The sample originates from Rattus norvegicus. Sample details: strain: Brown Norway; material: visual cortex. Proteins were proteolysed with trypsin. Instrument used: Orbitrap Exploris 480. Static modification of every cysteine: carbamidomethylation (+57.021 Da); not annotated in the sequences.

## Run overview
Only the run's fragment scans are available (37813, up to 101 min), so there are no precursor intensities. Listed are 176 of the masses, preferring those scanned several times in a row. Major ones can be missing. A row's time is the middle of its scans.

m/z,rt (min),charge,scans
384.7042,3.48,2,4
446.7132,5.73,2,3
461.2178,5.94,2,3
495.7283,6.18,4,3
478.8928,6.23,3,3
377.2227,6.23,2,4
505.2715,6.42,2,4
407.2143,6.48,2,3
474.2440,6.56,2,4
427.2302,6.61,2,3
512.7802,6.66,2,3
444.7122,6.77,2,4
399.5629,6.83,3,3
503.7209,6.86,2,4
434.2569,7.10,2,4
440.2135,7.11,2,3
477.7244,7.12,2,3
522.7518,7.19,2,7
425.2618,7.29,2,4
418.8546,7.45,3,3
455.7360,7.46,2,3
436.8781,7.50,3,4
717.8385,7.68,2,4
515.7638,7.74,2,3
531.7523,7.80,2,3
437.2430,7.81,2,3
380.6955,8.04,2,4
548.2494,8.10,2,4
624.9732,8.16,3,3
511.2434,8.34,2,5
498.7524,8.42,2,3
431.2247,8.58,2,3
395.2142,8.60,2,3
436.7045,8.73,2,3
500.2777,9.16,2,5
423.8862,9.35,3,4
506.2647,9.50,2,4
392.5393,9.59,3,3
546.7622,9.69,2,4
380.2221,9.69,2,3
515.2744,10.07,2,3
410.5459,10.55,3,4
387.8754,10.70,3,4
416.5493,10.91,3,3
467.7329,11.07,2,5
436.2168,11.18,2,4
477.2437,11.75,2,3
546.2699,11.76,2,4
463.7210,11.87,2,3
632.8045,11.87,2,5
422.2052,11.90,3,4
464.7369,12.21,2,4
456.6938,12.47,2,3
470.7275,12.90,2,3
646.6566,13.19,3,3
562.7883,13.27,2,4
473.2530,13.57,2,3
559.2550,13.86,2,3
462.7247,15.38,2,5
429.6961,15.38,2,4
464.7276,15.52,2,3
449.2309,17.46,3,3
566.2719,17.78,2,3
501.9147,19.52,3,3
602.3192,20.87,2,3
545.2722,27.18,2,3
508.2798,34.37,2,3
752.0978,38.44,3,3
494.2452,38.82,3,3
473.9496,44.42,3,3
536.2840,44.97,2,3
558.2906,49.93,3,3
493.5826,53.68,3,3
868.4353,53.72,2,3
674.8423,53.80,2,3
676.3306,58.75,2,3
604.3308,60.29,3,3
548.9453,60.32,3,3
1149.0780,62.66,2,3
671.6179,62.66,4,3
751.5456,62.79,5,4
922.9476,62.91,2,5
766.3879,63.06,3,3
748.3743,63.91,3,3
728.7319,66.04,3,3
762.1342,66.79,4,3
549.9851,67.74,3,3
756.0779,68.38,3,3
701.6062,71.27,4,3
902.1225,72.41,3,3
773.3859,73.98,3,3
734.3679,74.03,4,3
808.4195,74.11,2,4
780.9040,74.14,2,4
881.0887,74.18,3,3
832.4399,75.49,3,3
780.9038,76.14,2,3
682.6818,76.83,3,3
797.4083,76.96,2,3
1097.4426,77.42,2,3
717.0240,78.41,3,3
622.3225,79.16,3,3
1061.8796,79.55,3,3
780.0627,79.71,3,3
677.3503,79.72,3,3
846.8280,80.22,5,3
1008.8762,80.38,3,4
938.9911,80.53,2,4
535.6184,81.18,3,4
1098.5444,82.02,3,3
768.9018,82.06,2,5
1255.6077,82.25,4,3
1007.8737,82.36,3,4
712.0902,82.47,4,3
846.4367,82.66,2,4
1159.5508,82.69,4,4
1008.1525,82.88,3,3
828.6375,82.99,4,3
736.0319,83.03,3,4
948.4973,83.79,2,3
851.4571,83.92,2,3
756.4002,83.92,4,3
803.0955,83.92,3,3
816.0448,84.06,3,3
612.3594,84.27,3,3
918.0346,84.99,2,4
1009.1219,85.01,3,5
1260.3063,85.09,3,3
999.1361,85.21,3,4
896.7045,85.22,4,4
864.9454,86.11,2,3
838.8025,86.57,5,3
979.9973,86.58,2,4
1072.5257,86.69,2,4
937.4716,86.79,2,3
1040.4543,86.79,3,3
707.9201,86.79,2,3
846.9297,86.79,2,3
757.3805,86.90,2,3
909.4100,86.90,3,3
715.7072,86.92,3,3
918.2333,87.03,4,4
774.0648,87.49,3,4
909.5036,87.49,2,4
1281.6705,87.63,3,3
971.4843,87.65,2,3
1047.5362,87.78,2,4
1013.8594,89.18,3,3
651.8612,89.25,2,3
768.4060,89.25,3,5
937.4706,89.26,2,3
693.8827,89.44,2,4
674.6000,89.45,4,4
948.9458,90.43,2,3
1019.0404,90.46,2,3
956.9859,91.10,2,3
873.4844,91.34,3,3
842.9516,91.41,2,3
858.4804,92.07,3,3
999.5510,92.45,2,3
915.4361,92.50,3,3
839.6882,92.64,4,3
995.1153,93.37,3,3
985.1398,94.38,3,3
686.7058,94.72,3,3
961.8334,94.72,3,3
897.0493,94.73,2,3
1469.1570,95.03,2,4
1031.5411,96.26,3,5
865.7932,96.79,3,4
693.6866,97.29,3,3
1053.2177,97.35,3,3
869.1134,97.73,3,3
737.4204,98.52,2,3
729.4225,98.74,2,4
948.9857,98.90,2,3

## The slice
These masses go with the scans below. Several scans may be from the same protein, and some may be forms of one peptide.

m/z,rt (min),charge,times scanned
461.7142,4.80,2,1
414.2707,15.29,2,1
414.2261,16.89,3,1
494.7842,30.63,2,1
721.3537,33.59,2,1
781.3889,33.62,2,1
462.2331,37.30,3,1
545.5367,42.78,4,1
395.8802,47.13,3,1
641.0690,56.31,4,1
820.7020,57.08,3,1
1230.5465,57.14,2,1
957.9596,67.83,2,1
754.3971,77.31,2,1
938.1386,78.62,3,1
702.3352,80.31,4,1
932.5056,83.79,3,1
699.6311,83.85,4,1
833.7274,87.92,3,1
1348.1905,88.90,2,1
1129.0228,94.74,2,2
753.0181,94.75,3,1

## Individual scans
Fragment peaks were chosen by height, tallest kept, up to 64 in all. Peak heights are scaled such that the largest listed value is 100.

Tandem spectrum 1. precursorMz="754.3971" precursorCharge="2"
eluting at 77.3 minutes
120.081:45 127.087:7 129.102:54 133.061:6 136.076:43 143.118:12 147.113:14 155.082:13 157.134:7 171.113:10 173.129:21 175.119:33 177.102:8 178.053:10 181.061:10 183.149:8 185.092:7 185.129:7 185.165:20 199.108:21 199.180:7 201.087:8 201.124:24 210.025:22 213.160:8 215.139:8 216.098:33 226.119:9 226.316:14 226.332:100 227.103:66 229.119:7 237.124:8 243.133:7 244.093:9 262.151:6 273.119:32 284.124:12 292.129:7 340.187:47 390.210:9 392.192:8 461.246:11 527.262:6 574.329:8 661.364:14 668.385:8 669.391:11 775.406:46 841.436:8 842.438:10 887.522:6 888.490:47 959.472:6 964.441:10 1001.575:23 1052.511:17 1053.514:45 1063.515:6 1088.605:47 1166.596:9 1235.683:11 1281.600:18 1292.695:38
Peaks accounted for:
ion	m/z
immonium F	120.081
y(1)	175.119
b(2)	216.098
y(2)	262.151
b(3)	273.119
GFS internal	292.129
y(4)	390.210
y(5)	461.246
y(6)	574.329
y(7)	661.364
y(8)	775.406
y(9)	888.490
y(10)	1001.575
y(11)	1088.605
y(12)	1235.683
y(13)	1292.695
Leading candidate: SQGFSLLNSLAGASR
How sure: 99%

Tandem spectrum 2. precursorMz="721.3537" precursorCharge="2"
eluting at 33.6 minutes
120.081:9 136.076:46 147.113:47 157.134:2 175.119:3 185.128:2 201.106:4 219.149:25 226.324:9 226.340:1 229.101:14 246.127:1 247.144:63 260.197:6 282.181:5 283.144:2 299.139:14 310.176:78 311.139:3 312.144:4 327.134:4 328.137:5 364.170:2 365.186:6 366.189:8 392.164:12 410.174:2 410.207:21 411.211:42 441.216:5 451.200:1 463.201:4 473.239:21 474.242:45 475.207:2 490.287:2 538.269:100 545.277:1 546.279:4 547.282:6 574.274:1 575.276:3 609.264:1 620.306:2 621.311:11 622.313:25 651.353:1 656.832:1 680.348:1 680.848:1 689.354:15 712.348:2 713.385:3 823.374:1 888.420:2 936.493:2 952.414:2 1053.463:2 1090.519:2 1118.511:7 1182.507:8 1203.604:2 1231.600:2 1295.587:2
Peaks accounted for:
ion	m/z
immonium Y	136.076
y(1)	147.113
y(2)	260.197
y(4)	490.287
y(10)(2+)	656.832
parent-CH4SO(2+)	689.354
parent-H2O(2+)	712.348
b(6)	823.374
b(7)-CH4SO	888.420
b(7)	952.414
b(8)	1053.463
b(9)-CH4SO	1118.511
b(9)	1182.507
b(10)-CH4SO	1231.600
b(10)	1295.587
Leading candidate: EYRQM[Oxidation]VETELK
How sure: 99%

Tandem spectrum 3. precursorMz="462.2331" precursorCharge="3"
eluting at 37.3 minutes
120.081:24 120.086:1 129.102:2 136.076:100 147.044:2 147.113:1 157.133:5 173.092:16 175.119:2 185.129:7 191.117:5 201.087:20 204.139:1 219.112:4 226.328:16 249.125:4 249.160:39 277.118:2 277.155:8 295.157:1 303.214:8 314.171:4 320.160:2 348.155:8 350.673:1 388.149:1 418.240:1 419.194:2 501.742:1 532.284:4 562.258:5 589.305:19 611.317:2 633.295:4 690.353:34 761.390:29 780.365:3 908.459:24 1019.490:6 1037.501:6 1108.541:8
Peaks accounted for:
ion	m/z
immonium F	120.081
y(1)-H2O	129.102
immonium Y	136.076
y(1)	147.113
LA-CO internal	157.133
AT internal	173.092
LA internal	185.129
FA-CO internal	191.117
AE internal	201.087
FA internal	219.112
EF-CO internal	249.125
a(2)	249.160
EF internal	277.118
b(2)	277.155
y(5)(2+)	295.157
y(2)	303.214
LAE internal	314.171
FAT internal	320.160
AEF internal	348.155
TGND internal	388.149
y(3)	418.240
AEFA internal	419.194
y(4)	532.284
y(5)	589.305
y(11)(2+)	611.317
y(6)	690.353
y(7)	761.390
y(8)	908.459
y(9)-H2O	1019.490
y(9)	1037.501
y(10)	1108.541
Leading candidate: YLAEFATGNDRK
How sure: 99%

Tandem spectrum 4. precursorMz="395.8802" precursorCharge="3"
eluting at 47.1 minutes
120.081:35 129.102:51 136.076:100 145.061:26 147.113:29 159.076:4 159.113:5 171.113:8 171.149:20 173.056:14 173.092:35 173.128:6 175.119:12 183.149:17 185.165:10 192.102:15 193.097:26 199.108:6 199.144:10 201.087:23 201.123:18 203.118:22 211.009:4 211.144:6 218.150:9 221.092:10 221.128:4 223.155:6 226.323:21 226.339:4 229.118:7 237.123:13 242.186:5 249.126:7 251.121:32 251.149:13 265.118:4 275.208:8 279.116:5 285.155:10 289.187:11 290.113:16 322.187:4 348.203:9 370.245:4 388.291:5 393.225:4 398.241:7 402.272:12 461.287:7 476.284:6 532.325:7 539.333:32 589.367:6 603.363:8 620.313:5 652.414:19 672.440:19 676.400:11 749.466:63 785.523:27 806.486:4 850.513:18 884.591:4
Peaks accounted for:
ion	m/z
y(1)-H2O	129.102
immonium Y	136.076
a(2)	145.061
y(1)	147.113
b(2)	173.056
y(2)-NH3	201.123
y(2)	218.150
y(3)	289.187
HIA internal	322.187
PLH internal	348.203
HIAA internal	393.225
y(4)	402.272
PLHI internal	461.287
PLHIA internal	532.325
y(5)	539.333
PLHIAA internal	603.363
y(6)	652.414
y(7)	749.466
y(8)	850.513
Leading candidate: N[Deamidated]GYTPLHIAAK
How sure: 95%

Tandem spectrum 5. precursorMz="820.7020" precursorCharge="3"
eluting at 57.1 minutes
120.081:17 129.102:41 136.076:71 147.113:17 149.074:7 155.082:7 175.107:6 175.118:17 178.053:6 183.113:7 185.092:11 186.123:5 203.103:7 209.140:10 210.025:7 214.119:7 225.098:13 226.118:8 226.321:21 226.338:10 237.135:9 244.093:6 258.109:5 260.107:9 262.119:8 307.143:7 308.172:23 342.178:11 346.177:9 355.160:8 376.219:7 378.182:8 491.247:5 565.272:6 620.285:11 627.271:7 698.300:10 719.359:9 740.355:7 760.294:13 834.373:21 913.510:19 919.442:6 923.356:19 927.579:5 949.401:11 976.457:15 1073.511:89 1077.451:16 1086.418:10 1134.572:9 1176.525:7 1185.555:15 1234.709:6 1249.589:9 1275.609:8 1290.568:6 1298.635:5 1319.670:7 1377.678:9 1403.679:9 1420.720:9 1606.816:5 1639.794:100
Peaks accounted for:
ion	m/z
y(1)-H2O	129.102
immonium Y	136.076
y(1)	147.113
PGA internal	226.118
GAE internal	258.109
b(2)	260.107
PGAE internal	355.160
y(3)	376.219
y(4)	491.247
y(5)	620.285
y(6)	719.359
b(6)	760.294
y(8)	919.442
b(7)	923.356
y(9)	976.457
y(10)	1073.511
b(8)	1086.418
y(12)	1275.609
Leading candidate: MQDQQEYYVTTPGAEVEDTQK
How sure: 99%

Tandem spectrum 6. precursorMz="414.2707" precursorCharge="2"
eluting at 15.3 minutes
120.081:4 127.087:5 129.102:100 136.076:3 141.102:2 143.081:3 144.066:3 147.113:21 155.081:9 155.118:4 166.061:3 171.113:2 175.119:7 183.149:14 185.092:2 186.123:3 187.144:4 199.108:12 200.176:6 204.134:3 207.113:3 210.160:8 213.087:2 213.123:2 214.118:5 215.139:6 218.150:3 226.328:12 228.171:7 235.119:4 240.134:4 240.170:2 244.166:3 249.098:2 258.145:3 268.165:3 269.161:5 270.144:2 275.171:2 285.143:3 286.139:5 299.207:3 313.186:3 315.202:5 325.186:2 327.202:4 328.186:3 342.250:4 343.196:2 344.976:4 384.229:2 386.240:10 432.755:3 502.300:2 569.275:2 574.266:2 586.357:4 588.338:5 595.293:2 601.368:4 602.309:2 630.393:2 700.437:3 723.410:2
Peaks accounted for: no assignments
Leading candidate: unknown

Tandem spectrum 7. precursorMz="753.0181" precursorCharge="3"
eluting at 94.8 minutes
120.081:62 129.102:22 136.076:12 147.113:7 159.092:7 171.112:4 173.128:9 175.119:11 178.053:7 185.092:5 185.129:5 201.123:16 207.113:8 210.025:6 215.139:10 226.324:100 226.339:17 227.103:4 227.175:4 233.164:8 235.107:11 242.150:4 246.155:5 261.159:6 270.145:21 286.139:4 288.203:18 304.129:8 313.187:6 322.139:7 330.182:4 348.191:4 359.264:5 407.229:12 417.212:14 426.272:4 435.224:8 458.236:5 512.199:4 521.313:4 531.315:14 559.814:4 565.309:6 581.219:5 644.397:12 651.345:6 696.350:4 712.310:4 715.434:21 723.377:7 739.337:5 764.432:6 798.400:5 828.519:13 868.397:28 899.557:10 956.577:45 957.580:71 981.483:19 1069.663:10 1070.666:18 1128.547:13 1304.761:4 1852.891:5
Peaks accounted for:
ion	m/z
immonium F	120.081
immonium Y	136.076
y(1)	175.119
a(2)	215.139
LGD internal	286.139
y(2)	288.203
b(5)-H2O	512.199
y(4)	565.309
y(5)	696.350
b(7)-H2O	712.310
y(7)	868.397
y(8)	981.483
y(9)	1128.547
Leading candidate: ELGDDSLPSSQFLDGMNYLR
How sure: 90%
Likely co-fragmented peptide: LSSFIGAIAIGDLVK, 2+, precursor 752.44. Ions: y(1) 147.113, b(2) 201.123, y(3) 359.264, b(4) 435.224, y(5) 531.315, y(6) 644.397, y(7) 715.434, y(8) 828.519, y(9) 899.557, y(10) 956.577, y(11) 1069.663

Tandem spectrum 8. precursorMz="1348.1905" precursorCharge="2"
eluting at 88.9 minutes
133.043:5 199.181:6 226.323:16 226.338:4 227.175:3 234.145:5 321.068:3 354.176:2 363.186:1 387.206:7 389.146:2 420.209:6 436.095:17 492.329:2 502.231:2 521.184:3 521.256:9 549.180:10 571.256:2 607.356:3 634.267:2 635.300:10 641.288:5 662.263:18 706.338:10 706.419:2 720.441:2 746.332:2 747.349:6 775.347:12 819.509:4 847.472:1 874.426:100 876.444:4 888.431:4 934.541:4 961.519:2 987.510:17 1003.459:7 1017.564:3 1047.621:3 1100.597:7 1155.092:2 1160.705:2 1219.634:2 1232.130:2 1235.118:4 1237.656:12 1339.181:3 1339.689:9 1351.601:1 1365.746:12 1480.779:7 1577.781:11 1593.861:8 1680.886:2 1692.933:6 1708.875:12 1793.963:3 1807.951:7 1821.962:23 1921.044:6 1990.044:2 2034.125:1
Peaks accounted for:
ion	m/z
immonium C(cam)	133.043
a(2)	199.181
b(2)	227.175
y(2)	234.145
CC internal	321.068
PAAN internal	354.176
y(3)	363.186
b(3)	387.206
CDI internal	389.146
y(4)	420.209
CCD internal	436.095
KHLI internal	492.329
CDIL internal	502.231
y(5)	521.256
ICCD internal	549.180
a(5)	634.267
y(6)	635.300
b(5)	662.263
y(7)	706.338
a(6)	747.349
b(6)	775.347
y(9)	874.426
b(7)	888.431
y(10)	987.510
b(8)	1003.459
y(19)(2+)	1017.564
y(11)	1100.597
y(21)(2+)	1155.092
y(12)-H2O	1219.634
y(22)(2+)	1235.118
y(12)	1237.656
parent-H2O(2+)	1339.181
parent-NH3(2+)	1339.689
y(13)	1365.746
y(14)	1480.779
b(13)-H2O	1577.781
y(15)	1593.861
a(14)	1680.886
y(16)	1692.933
b(14)	1708.875
a(15)	1793.963
y(17)	1807.951
b(15)	1821.962
y(18)	1921.044
b(17)	1990.044
y(19)	2034.125
Leading candidate: LICCDILDVLDKHLIPAANTGESK
How sure: 99%

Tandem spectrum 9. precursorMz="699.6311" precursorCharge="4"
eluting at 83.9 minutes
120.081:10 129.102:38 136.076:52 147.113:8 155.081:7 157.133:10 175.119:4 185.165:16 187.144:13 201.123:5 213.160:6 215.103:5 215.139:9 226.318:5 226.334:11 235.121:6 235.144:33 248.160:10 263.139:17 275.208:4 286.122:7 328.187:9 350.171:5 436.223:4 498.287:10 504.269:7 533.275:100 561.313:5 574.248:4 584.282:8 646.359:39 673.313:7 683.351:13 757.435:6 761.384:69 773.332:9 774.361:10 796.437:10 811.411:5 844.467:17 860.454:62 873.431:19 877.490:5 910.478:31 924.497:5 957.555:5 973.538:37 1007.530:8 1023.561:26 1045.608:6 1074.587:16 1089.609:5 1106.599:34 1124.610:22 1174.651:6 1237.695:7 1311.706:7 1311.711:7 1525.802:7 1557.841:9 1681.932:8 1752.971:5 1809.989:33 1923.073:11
Peaks accounted for:
ion	m/z
y(1)-H2O	129.102
y(1)	147.113
y(2)	275.208
y(16)(3+)	561.313
b(5)	574.248
b(6)	673.313
b(7)	774.361
y(8)-NH3	844.467
b(8)	873.431
y(10)	1045.608
y(11)	1174.651
y(12)	1311.711
y(16)	1681.932
y(17)	1752.971
y(18)	1809.989
y(19)	1923.073
Leading candidate: SKDDQVTVIGAGVTLHEALAAAEMLKK
How sure: 99%
Likely co-fragmented peptide: VYSPHVLNLTLVDLPGMTK, 3+, precursor 699.72. Ions: y(2) 248.160, b(2) 263.139, b(3) 350.171, y(4) 436.223, y(5) 533.275, b(5) 584.282, y(6) 646.359, b(6) 683.351, y(7) 761.384, b(7) 796.437, y(8) 860.454, b(8) 910.478, y(9) 973.538, b(9) 1023.561, y(10) 1074.587, b(10) 1124.610, b(11) 1237.695

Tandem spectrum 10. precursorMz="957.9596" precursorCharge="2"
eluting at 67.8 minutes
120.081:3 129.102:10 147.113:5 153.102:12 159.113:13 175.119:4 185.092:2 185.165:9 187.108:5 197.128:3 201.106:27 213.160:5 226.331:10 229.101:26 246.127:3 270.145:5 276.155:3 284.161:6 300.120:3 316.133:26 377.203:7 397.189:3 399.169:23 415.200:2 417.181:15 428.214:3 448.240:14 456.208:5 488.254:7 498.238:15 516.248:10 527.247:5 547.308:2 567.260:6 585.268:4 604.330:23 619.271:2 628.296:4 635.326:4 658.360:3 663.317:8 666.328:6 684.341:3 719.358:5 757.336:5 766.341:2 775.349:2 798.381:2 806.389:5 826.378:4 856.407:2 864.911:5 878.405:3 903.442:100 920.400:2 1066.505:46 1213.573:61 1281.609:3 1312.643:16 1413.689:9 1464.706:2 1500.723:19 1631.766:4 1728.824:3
Peaks accounted for:
ion	m/z
immonium F	120.081
y(1)-H2O	129.102
y(1)	147.113
a(2)	159.113
PS internal	185.092
b(2)	187.108
VP internal	197.128
PM-CO internal	201.106
PM internal	229.101
y(2)	276.155
b(3)	284.161
PSD internal	300.120
PMS internal	316.133
y(3)	377.203
b(4)-H2O	397.189
b(4)	415.200
PMST internal	417.181
y(4)	448.240
PSDGV internal	456.208
PMSTV internal	516.248
PSDGVA internal	527.247
y(5)	547.308
b(6)-H2O	585.268
y(6)	604.330
PMSTVF internal	663.317
b(7)-H2O	684.341
y(7)	719.358
y(8)	806.389
y(16)(2+)	864.911
y(9)	903.442
y(10)	1066.505
y(11)	1213.573
y(12)	1312.643
y(13)	1413.689
y(14)	1500.723
y(15)	1631.766
y(16)	1728.824
Leading candidate: SVPMSTVFYPSDGVATEK
How sure: 99%

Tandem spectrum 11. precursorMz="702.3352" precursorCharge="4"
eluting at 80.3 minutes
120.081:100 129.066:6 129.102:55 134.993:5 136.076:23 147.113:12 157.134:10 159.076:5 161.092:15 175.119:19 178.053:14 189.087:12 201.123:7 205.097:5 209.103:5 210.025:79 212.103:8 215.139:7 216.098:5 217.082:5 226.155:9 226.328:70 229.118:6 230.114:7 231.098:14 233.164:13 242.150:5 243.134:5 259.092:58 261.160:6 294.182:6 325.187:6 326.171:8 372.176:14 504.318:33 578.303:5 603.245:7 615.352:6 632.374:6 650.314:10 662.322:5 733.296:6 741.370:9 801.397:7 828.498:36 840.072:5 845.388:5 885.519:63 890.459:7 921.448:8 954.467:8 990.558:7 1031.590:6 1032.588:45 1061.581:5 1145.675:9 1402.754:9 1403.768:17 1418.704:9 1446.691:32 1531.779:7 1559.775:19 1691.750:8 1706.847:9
Peaks accounted for:
ion	m/z
immonium F	120.081
immonium Y	136.076
a(2)	161.092
y(1)	175.119
b(2)	189.087
y(4)	578.303
y(5)	741.370
y(19)(3+)	801.397
b(13)-H2O	1446.691
b(15)-NH3	1691.750
Leading candidate: TSTDFSDVIKQELEDNDKYQQFR
How sure: 60%
Likely co-fragmented peptide: EEIFGPVQPLFK, 2+, precursor 702.38. Ions: y(1) 147.113, b(2) 259.092, y(2) 294.182, b(3) 372.176, y(4) 504.318, y(5) 632.374, y(7) 828.498, y(8) 885.519, y(9) 1032.588, y(10) 1145.675

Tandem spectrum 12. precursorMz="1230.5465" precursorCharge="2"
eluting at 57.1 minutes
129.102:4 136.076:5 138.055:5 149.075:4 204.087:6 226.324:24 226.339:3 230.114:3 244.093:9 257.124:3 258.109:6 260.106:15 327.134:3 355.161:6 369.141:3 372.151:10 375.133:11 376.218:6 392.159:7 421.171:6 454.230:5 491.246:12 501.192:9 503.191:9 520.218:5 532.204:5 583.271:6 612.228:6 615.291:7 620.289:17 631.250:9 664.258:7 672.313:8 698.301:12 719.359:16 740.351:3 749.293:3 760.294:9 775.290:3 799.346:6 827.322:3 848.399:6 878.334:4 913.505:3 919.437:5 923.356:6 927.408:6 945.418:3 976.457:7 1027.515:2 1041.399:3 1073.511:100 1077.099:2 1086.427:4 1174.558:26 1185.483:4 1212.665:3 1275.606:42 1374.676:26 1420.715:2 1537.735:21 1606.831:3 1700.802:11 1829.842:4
The same neutral mass as scan 5, in a different charge state and at about the same time. The peaks in common include scan 5's y(3), y(4), y(5), y(6), y(8), y(9), y(10) and y(12).
Peaks accounted for:
ion	m/z
y(1)-H2O	129.102
immonium Y	136.076
TQ internal	230.114
QD internal	244.093
QQ internal	257.124
QE internal	258.109
b(2)	260.106
YY internal	327.134
PGAE internal	355.161
QDQ internal	372.151
b(3)	375.133
y(3)	376.218
QEY internal	421.171
PGAEV internal	454.230
y(4)	491.246
DQQE internal	501.192
b(4)	503.191
PGAEVE internal	583.271
y(5)	620.289
b(5)	631.250
y(6)	719.359
b(6)	760.294
y(7)	848.399
y(8)	919.437
b(7)	923.356
y(9)	976.457
y(10)	1073.511
b(8)	1086.427
y(11)	1174.558
b(9)	1185.483
y(12)	1275.606
y(13)	1374.676
y(14)	1537.735
y(15)	1700.802
y(16)	1829.842
Leading candidate: MQDQQEYYVTTPGAEVEDTQK
How sure: 99%

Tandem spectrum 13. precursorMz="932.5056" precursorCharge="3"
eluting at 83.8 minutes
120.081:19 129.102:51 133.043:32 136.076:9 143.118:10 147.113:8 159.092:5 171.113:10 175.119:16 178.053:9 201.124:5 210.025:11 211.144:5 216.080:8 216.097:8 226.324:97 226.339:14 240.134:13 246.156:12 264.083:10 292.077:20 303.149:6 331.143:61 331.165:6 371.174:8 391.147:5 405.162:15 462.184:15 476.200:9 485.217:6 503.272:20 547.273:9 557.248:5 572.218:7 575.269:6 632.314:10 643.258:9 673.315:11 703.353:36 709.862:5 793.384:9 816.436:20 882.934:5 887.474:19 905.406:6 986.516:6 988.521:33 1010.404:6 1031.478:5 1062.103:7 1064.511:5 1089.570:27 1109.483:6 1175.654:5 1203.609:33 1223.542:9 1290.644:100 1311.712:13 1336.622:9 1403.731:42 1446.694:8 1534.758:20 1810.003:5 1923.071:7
Same neutral mass as scan 9, at another charge and at about the same time. Recurring here: that scan's b(6), y(1), y(12), y(18) and y(19).
Peaks accounted for:
ion	m/z
y(1)-H2O	129.102
y(1)	147.113
b(3)	331.165
b(6)	673.315
b(9)	986.516
y(21)(2+)	1062.103
y(23)(2+)	1175.654
y(12)	1311.712
y(18)	1810.003
y(19)	1923.071
Leading candidate: SKDDQVTVIGAGVTLHEALAAAEMLKK
How sure: 90%
Likely co-fragmented peptide: AVCMLSNTTAIAEAWAR, 2+, precursor 932.96. Ions: b(2) 171.113, y(1) 175.119, y(2) 246.156, b(3) 331.143, b(4) 462.184, y(4) 503.272, b(5) 575.269, y(5) 632.314, y(6) 703.353, y(7) 816.436, y(8) 887.474, y(9) 988.521, y(10) 1089.570, y(11) 1203.609, y(12) 1290.644, y(13) 1403.731

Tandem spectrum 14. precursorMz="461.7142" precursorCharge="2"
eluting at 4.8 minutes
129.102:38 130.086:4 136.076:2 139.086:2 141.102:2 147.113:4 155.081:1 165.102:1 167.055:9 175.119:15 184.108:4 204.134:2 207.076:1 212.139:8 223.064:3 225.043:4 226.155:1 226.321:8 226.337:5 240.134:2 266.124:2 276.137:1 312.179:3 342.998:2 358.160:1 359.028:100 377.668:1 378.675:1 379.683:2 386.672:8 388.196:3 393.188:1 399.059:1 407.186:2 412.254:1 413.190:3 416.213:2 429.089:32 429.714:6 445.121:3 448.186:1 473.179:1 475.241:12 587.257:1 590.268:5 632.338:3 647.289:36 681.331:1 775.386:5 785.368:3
Peaks accounted for:
ion	m/z
immonium Y	136.076
y(1)	175.119
b(2)-CH4SO	212.139
b(2)	276.137
y(2)	312.179
y(6)-NH3(2+)	379.683
y(6)(2+)	388.196
parent-CH4SO(2+)	429.714
b(4)	448.186
GDYH internal	473.179
y(3)	475.241
y(4)	590.268
y(5)	647.289
y(6)	775.386
Leading candidate: M[Oxidation]KGDYHR
How sure: 99%

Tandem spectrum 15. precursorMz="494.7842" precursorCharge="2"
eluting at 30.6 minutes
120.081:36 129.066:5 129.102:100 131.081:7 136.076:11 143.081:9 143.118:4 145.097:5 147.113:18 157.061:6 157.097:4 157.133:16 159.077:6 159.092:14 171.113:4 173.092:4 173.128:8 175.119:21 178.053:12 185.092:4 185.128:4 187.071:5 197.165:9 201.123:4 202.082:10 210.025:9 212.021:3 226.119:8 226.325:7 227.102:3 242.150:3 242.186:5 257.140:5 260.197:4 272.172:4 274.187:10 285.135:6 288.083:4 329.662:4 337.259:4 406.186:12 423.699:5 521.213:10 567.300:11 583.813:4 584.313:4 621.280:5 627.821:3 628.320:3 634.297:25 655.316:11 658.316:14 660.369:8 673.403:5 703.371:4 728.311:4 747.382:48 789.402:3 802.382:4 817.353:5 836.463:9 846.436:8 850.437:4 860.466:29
Peaks accounted for:
ion	m/z
y(1)	175.119
b(2)	242.186
b(3)-H2O	337.259
y(3)	406.186
y(4)	521.213
y(5)	634.297
y(6)	747.382
y(7)	860.466
Leading candidate: KLILDCAR
How sure: 99%

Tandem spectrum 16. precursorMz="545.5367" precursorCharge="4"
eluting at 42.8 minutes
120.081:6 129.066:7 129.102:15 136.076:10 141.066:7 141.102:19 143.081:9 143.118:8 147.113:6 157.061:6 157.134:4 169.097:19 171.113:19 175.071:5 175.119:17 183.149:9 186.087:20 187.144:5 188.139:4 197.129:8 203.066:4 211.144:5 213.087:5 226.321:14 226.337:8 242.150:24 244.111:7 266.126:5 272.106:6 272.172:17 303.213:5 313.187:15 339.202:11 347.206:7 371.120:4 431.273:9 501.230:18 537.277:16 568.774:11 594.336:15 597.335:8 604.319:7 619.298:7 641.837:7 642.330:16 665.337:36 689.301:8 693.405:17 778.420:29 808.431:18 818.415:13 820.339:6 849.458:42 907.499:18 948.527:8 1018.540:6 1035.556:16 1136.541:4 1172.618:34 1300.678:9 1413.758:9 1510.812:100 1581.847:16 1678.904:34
Peaks accounted for:
ion	m/z
immonium Y	136.076
PA-CO internal	141.102
a(2)	143.118
PA internal	169.097
b(2)	171.113
SD-CO internal	175.071
y(1)	175.119
PL-CO internal	183.149
GQ internal	186.087
SD internal	203.066
PL internal	211.144
DP internal	213.087
QH internal	266.126
y(2)	303.213
PLQ internal	339.202
y(5)(2+)	347.206
y(3)	431.273
b(5)	501.230
y(4)	594.336
PLQHQ internal	604.319
y(10)-H2O(2+)	641.837
y(10)-NH3(2+)	642.330
y(5)	693.405
y(6)	808.431
y(7)	907.499
y(8)-NH3	1018.540
y(8)	1035.556
y(9)	1172.618
y(10)	1300.678
y(11)	1413.758
y(12)	1510.812
y(13)	1581.847
y(14)	1678.904
Leading candidate: LGQSDPAPLQHQVDVYQKR
How sure: 99%
Likely co-fragmented peptide: AAVAIQSQFR, 2+, precursor 545.80. Ions: b(2) 143.081, b(3) 242.150, b(4) 313.187, y(4) 537.277, y(5) 665.337, y(6) 778.420, y(7) 849.458, y(8) 948.527

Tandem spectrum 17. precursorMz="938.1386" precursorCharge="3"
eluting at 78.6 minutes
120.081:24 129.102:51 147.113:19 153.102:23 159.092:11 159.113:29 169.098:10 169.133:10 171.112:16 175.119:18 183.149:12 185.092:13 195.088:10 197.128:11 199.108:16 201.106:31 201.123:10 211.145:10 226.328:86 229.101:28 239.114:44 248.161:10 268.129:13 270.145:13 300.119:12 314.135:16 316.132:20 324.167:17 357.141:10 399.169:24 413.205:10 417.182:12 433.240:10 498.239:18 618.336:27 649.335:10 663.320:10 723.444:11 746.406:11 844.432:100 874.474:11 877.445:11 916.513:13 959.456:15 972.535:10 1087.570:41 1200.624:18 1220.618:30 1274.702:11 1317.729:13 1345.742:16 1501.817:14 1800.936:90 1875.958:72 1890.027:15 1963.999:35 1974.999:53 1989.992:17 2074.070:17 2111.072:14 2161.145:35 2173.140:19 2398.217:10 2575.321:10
Against scan 10, the neutral mass is about 897.49 Da heavier. Shared peaks include scan 10's y(1). Shifted by that mass: scan 10's y(3) to 1274.702 (y(12) here), y(4) to 1345.742 (y(13) here), y(6) to 1501.817 (y(15) here), y(9) to 1800.936 (y(18) here), y(10) to 1963.999 (y(19) here).
Peaks accounted for:
ion	m/z
immonium F	120.081
y(1)-H2O	129.102
y(1)	147.113
a(2)	159.113
b(2)-H2O	169.098
y(2)	248.161
PSD internal	300.119
PMS internal	316.132
PSDG internal	357.141
PMST internal	417.182
y(4)	433.240
PMSTVF internal	663.320
y(7)	746.406
y(9)	916.513
y(12)	1274.702
y(13)	1345.742
y(15)	1501.817
y(18)	1800.936
y(19)	1963.999
y(20)	2111.072
y(23)	2398.217
Leading candidate: SVPMSTVFYPSDGVATEKAVELAANTK
How sure: 90%

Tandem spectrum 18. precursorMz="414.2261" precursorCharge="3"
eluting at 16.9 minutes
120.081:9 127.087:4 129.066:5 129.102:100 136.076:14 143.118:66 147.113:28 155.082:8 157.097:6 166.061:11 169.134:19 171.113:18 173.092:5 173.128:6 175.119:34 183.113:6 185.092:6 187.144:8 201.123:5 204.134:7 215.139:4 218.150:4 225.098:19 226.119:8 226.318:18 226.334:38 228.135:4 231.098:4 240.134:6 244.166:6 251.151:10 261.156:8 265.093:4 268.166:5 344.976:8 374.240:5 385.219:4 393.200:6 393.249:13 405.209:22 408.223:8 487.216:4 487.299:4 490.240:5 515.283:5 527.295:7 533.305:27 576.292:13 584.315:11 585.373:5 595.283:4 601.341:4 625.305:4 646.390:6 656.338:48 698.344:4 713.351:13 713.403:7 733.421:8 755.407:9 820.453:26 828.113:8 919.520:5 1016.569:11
Peaks accounted for:
ion	m/z
y(1)	175.119
b(2)	225.098
y(3)	405.209
parent-H2O(3+)	408.223
b(5)-H2O	490.240
y(4)	533.305
b(6)	595.283
y(5)	646.390
y(6)	733.421
y(7)	820.453
y(8)	919.520
y(9)	1016.569
Leading candidate: HSPVSSIKTER
How sure: 99%

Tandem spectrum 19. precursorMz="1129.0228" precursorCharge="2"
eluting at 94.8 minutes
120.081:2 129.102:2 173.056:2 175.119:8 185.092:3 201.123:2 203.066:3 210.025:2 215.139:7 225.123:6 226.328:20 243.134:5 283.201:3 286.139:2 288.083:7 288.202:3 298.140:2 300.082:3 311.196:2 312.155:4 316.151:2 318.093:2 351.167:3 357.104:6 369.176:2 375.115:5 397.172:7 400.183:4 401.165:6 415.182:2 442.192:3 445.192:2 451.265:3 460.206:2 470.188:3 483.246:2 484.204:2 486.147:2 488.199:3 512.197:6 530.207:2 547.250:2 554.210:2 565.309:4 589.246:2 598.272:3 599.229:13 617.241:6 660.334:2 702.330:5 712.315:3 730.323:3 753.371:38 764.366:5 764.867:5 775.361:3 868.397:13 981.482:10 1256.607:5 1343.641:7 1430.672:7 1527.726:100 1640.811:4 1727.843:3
Same neutral mass as scan 7, in a different charge state and at about the same time. Recurring here: that scan's y(1), y(2), y(4), y(7) and y(8).
Peaks accounted for:
ion	m/z
immonium F	120.081
GD internal	173.056
y(1)	175.119
PS internal	185.092
SL internal	201.123
DS internal	203.066
a(2)	215.139
b(2)-H2O	225.123
b(2)	243.134
LGD internal	286.139
GDD internal	288.083
y(2)	288.202
DSL-H2O internal	298.140
DDS-H2O internal	300.082
DSL internal	316.151
DDS internal	318.093
GDDS internal	375.115
b(4)-H2O	397.172
PSSQ internal	400.183
LGDD internal	401.165
b(4)	415.182
y(3)	451.265
b(5)-H2O	512.197
b(5)	530.207
PSSQF internal	547.250
y(4)	565.309
a(6)	589.246
b(6)-H2O	599.229
b(6)	617.241
PSSQFL internal	660.334
a(7)	702.330
b(7)-H2O	712.315
b(7)	730.323
y(6)	753.371
y(13)(2+)	764.366
y(13)(2+) 13C	764.867
y(7)	868.397
y(8)	981.482
y(10)	1256.607
y(11)	1343.641
y(12)	1430.672
y(13)	1527.726
y(14)	1640.811
y(15)	1727.843
Leading candidate: ELGDDSLPSSQFLDGMNYLR
How sure: 99%

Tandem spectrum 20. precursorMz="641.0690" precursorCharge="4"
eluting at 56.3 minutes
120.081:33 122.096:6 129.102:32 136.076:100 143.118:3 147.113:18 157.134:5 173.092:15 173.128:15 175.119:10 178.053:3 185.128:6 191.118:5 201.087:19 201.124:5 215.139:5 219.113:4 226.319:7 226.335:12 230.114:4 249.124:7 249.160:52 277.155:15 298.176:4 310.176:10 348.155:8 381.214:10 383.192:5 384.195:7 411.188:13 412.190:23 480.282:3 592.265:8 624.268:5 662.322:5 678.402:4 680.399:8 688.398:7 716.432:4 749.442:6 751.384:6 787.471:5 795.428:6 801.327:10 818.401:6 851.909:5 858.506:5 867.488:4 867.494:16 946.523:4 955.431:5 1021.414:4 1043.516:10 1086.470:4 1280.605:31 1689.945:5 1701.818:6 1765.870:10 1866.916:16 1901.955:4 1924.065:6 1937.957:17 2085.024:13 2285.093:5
Relative to scan 3, the neutral mass is about 1176.57 Da heavier. The peaks in common include that scan's b(2) and y(1). Moved by the same mass: scan 3's y(5) to 1765.870 (y(16) here), y(6) to 1866.916 (y(17) here), y(7) to 1937.957 (y(18) here), y(8) to 2085.024 (y(19) here), y(10) to 2285.093 (y(21) here).
Peaks accounted for:
ion	m/z
immonium F	120.081
y(1)-H2O	129.102
immonium Y	136.076
y(1)	147.113
LA-CO internal	157.134
AT internal	173.092
SL-CO internal	173.128
LA internal	185.128
FA-CO internal	191.118
AE internal	201.087
SL internal	201.124
FA internal	219.113
ATG internal	230.114
a(2)	249.160
b(2)	277.155
y(2)	310.176
AEF internal	348.155
y(3)	381.214
y(4)	480.282
y(6)	680.399
y(7)	795.428
y(16)	1765.870
y(17)	1866.916
y(18)	1937.957
y(19)	2085.024
y(21)	2285.093
Leading candidate: YLAEFATGNDRKEAAEN[Deamidated]SLVAYK
How sure: 95%

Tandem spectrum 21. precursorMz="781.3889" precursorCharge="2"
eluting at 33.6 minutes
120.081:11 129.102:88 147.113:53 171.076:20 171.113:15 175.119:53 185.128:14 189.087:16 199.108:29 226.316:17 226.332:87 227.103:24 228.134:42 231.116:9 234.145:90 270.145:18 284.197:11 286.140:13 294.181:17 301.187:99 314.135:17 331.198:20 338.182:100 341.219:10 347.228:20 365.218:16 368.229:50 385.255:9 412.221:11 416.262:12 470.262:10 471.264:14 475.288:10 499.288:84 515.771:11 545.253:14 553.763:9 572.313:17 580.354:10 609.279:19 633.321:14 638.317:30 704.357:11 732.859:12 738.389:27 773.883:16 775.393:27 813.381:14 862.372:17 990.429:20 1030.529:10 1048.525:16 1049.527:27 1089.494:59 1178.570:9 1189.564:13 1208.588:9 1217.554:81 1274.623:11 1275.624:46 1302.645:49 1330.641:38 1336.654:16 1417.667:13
Peaks accounted for:
ion	m/z
y(1)-H2O	129.102
y(1)	147.113
b(2)-H2O	171.076
b(2)	189.087
y(2)	234.145
b(3)-H2O	270.145
y(3)	331.198
y(7)	633.321
y(8)	704.357
y(9)	775.393
y(12)	1048.525
y(14)	1274.623
Leading candidate: TSVPESSVAAGTGSPSK
How sure: 99%

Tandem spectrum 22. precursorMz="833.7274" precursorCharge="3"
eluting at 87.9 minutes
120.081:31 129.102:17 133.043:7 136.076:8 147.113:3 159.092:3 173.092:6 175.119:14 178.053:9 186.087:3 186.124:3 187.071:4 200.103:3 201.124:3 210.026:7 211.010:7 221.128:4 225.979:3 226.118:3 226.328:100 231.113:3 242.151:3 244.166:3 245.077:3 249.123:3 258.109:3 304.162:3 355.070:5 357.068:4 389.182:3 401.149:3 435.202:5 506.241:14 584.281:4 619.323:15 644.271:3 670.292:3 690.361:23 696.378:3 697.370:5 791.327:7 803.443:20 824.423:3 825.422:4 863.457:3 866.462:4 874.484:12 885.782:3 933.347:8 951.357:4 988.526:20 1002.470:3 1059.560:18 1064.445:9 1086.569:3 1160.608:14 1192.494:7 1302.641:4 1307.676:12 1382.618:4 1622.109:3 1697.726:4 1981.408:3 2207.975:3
Peaks accounted for:
ion	m/z
immonium F	120.081
immonium C(cam)	133.043
TA internal	173.092
y(1)	175.119
AN internal	186.087
b(2)	187.071
FT-CO internal	221.128
FT-H2O internal	231.113
LQ internal	242.151
DE internal	245.077
FT internal	249.123
y(2)	304.162
b(4)-H2O	401.149
y(3)	435.202
y(4)	506.241
y(5)	619.323
b(6)-H2O	644.271
b(11)(2+)	670.292
y(6)	690.361
b(7)	791.327
y(7)	803.443
y(8)	874.484
b(8)-H2O	933.347
b(8)	951.357
y(9)	988.526
y(10)	1059.560
b(9)	1064.445
y(11)	1160.608
b(10)	1192.494
y(12)	1307.676
Leading candidate: EGMTKDECLQFTANALALAMER
How sure: 99%

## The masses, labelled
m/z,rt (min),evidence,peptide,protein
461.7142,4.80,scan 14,M[Oxidation]KGDYHR,Ywhae
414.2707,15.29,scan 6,unknown,-
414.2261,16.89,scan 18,HSPVSSIKTER,Ank2
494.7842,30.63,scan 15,KLILDCAR,Tkt
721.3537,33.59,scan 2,EYRQM[Oxidation]VETELK,Ywhae
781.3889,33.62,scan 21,TSVPESSVAAGTGSPSK,Limch1
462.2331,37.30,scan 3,YLAEFATGNDRK,Ywhae
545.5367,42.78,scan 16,LGQSDPAPLQHQVDVYQKR,Tkt
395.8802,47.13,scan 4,N[Deamidated]GYTPLHIAAK,Ank2
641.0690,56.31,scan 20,YLAEFATGNDRKEAAEN[Deamidated]SLVAYK,Ywhae
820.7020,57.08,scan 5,MQDQQEYYVTTPGAEVEDTQK,Ank2
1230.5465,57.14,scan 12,MQDQQEYYVTTPGAEVEDTQK,Ank2
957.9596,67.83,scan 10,SVPMSTVFYPSDGVATEK,Tkt
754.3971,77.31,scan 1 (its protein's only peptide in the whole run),SQGFSLLNSLAGASR,Aagab (rests on one peptide)
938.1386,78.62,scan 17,SVPMSTVFYPSDGVATEKAVELAANTK,Tkt
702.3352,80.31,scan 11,TSTDFSDVIKQELEDNDKYQQFR (uncertain),"Ank2, if the peptide is right"
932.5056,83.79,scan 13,SKDDQVTVIGAGVTLHEALAAAEMLKK,Tkt
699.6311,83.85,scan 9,SKDDQVTVIGAGVTLHEALAAAEMLKK,Tkt
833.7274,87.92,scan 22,EGMTKDECLQFTANALALAMER,Psmb6
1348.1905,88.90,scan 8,LICCDILDVLDKHLIPAANTGESK,Ywhae
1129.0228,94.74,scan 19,ELGDDSLPSSQFLDGMNYLR,Ank2
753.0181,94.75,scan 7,ELGDDSLPSSQFLDGMNYLR,Ank2

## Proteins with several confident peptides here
- Scans 2, 3, 8, 14 and 20: 5 peptides of 14-3-3 protein epsilon (Ywhae, P62260). These scans cover residues 84-118 and 124-153 of its 255 residues.
- Scans 4, 5, 7, 12, 18 and 19: 4 peptides of Ankyrin 2 (Ank2, F1M9N9). These scans cover residues 607-617, 848-867, 1874-1884 and 3738-3758 of its 3928 residues. Scan 11 may belong here too.
- Scans 9, 10, 13, 15, 16 and 17: 5 peptides of Transketolase (Tkt, P50137). These scans cover residues 187-205, 439-465, 498-524 and 543-550 of its 623 residues.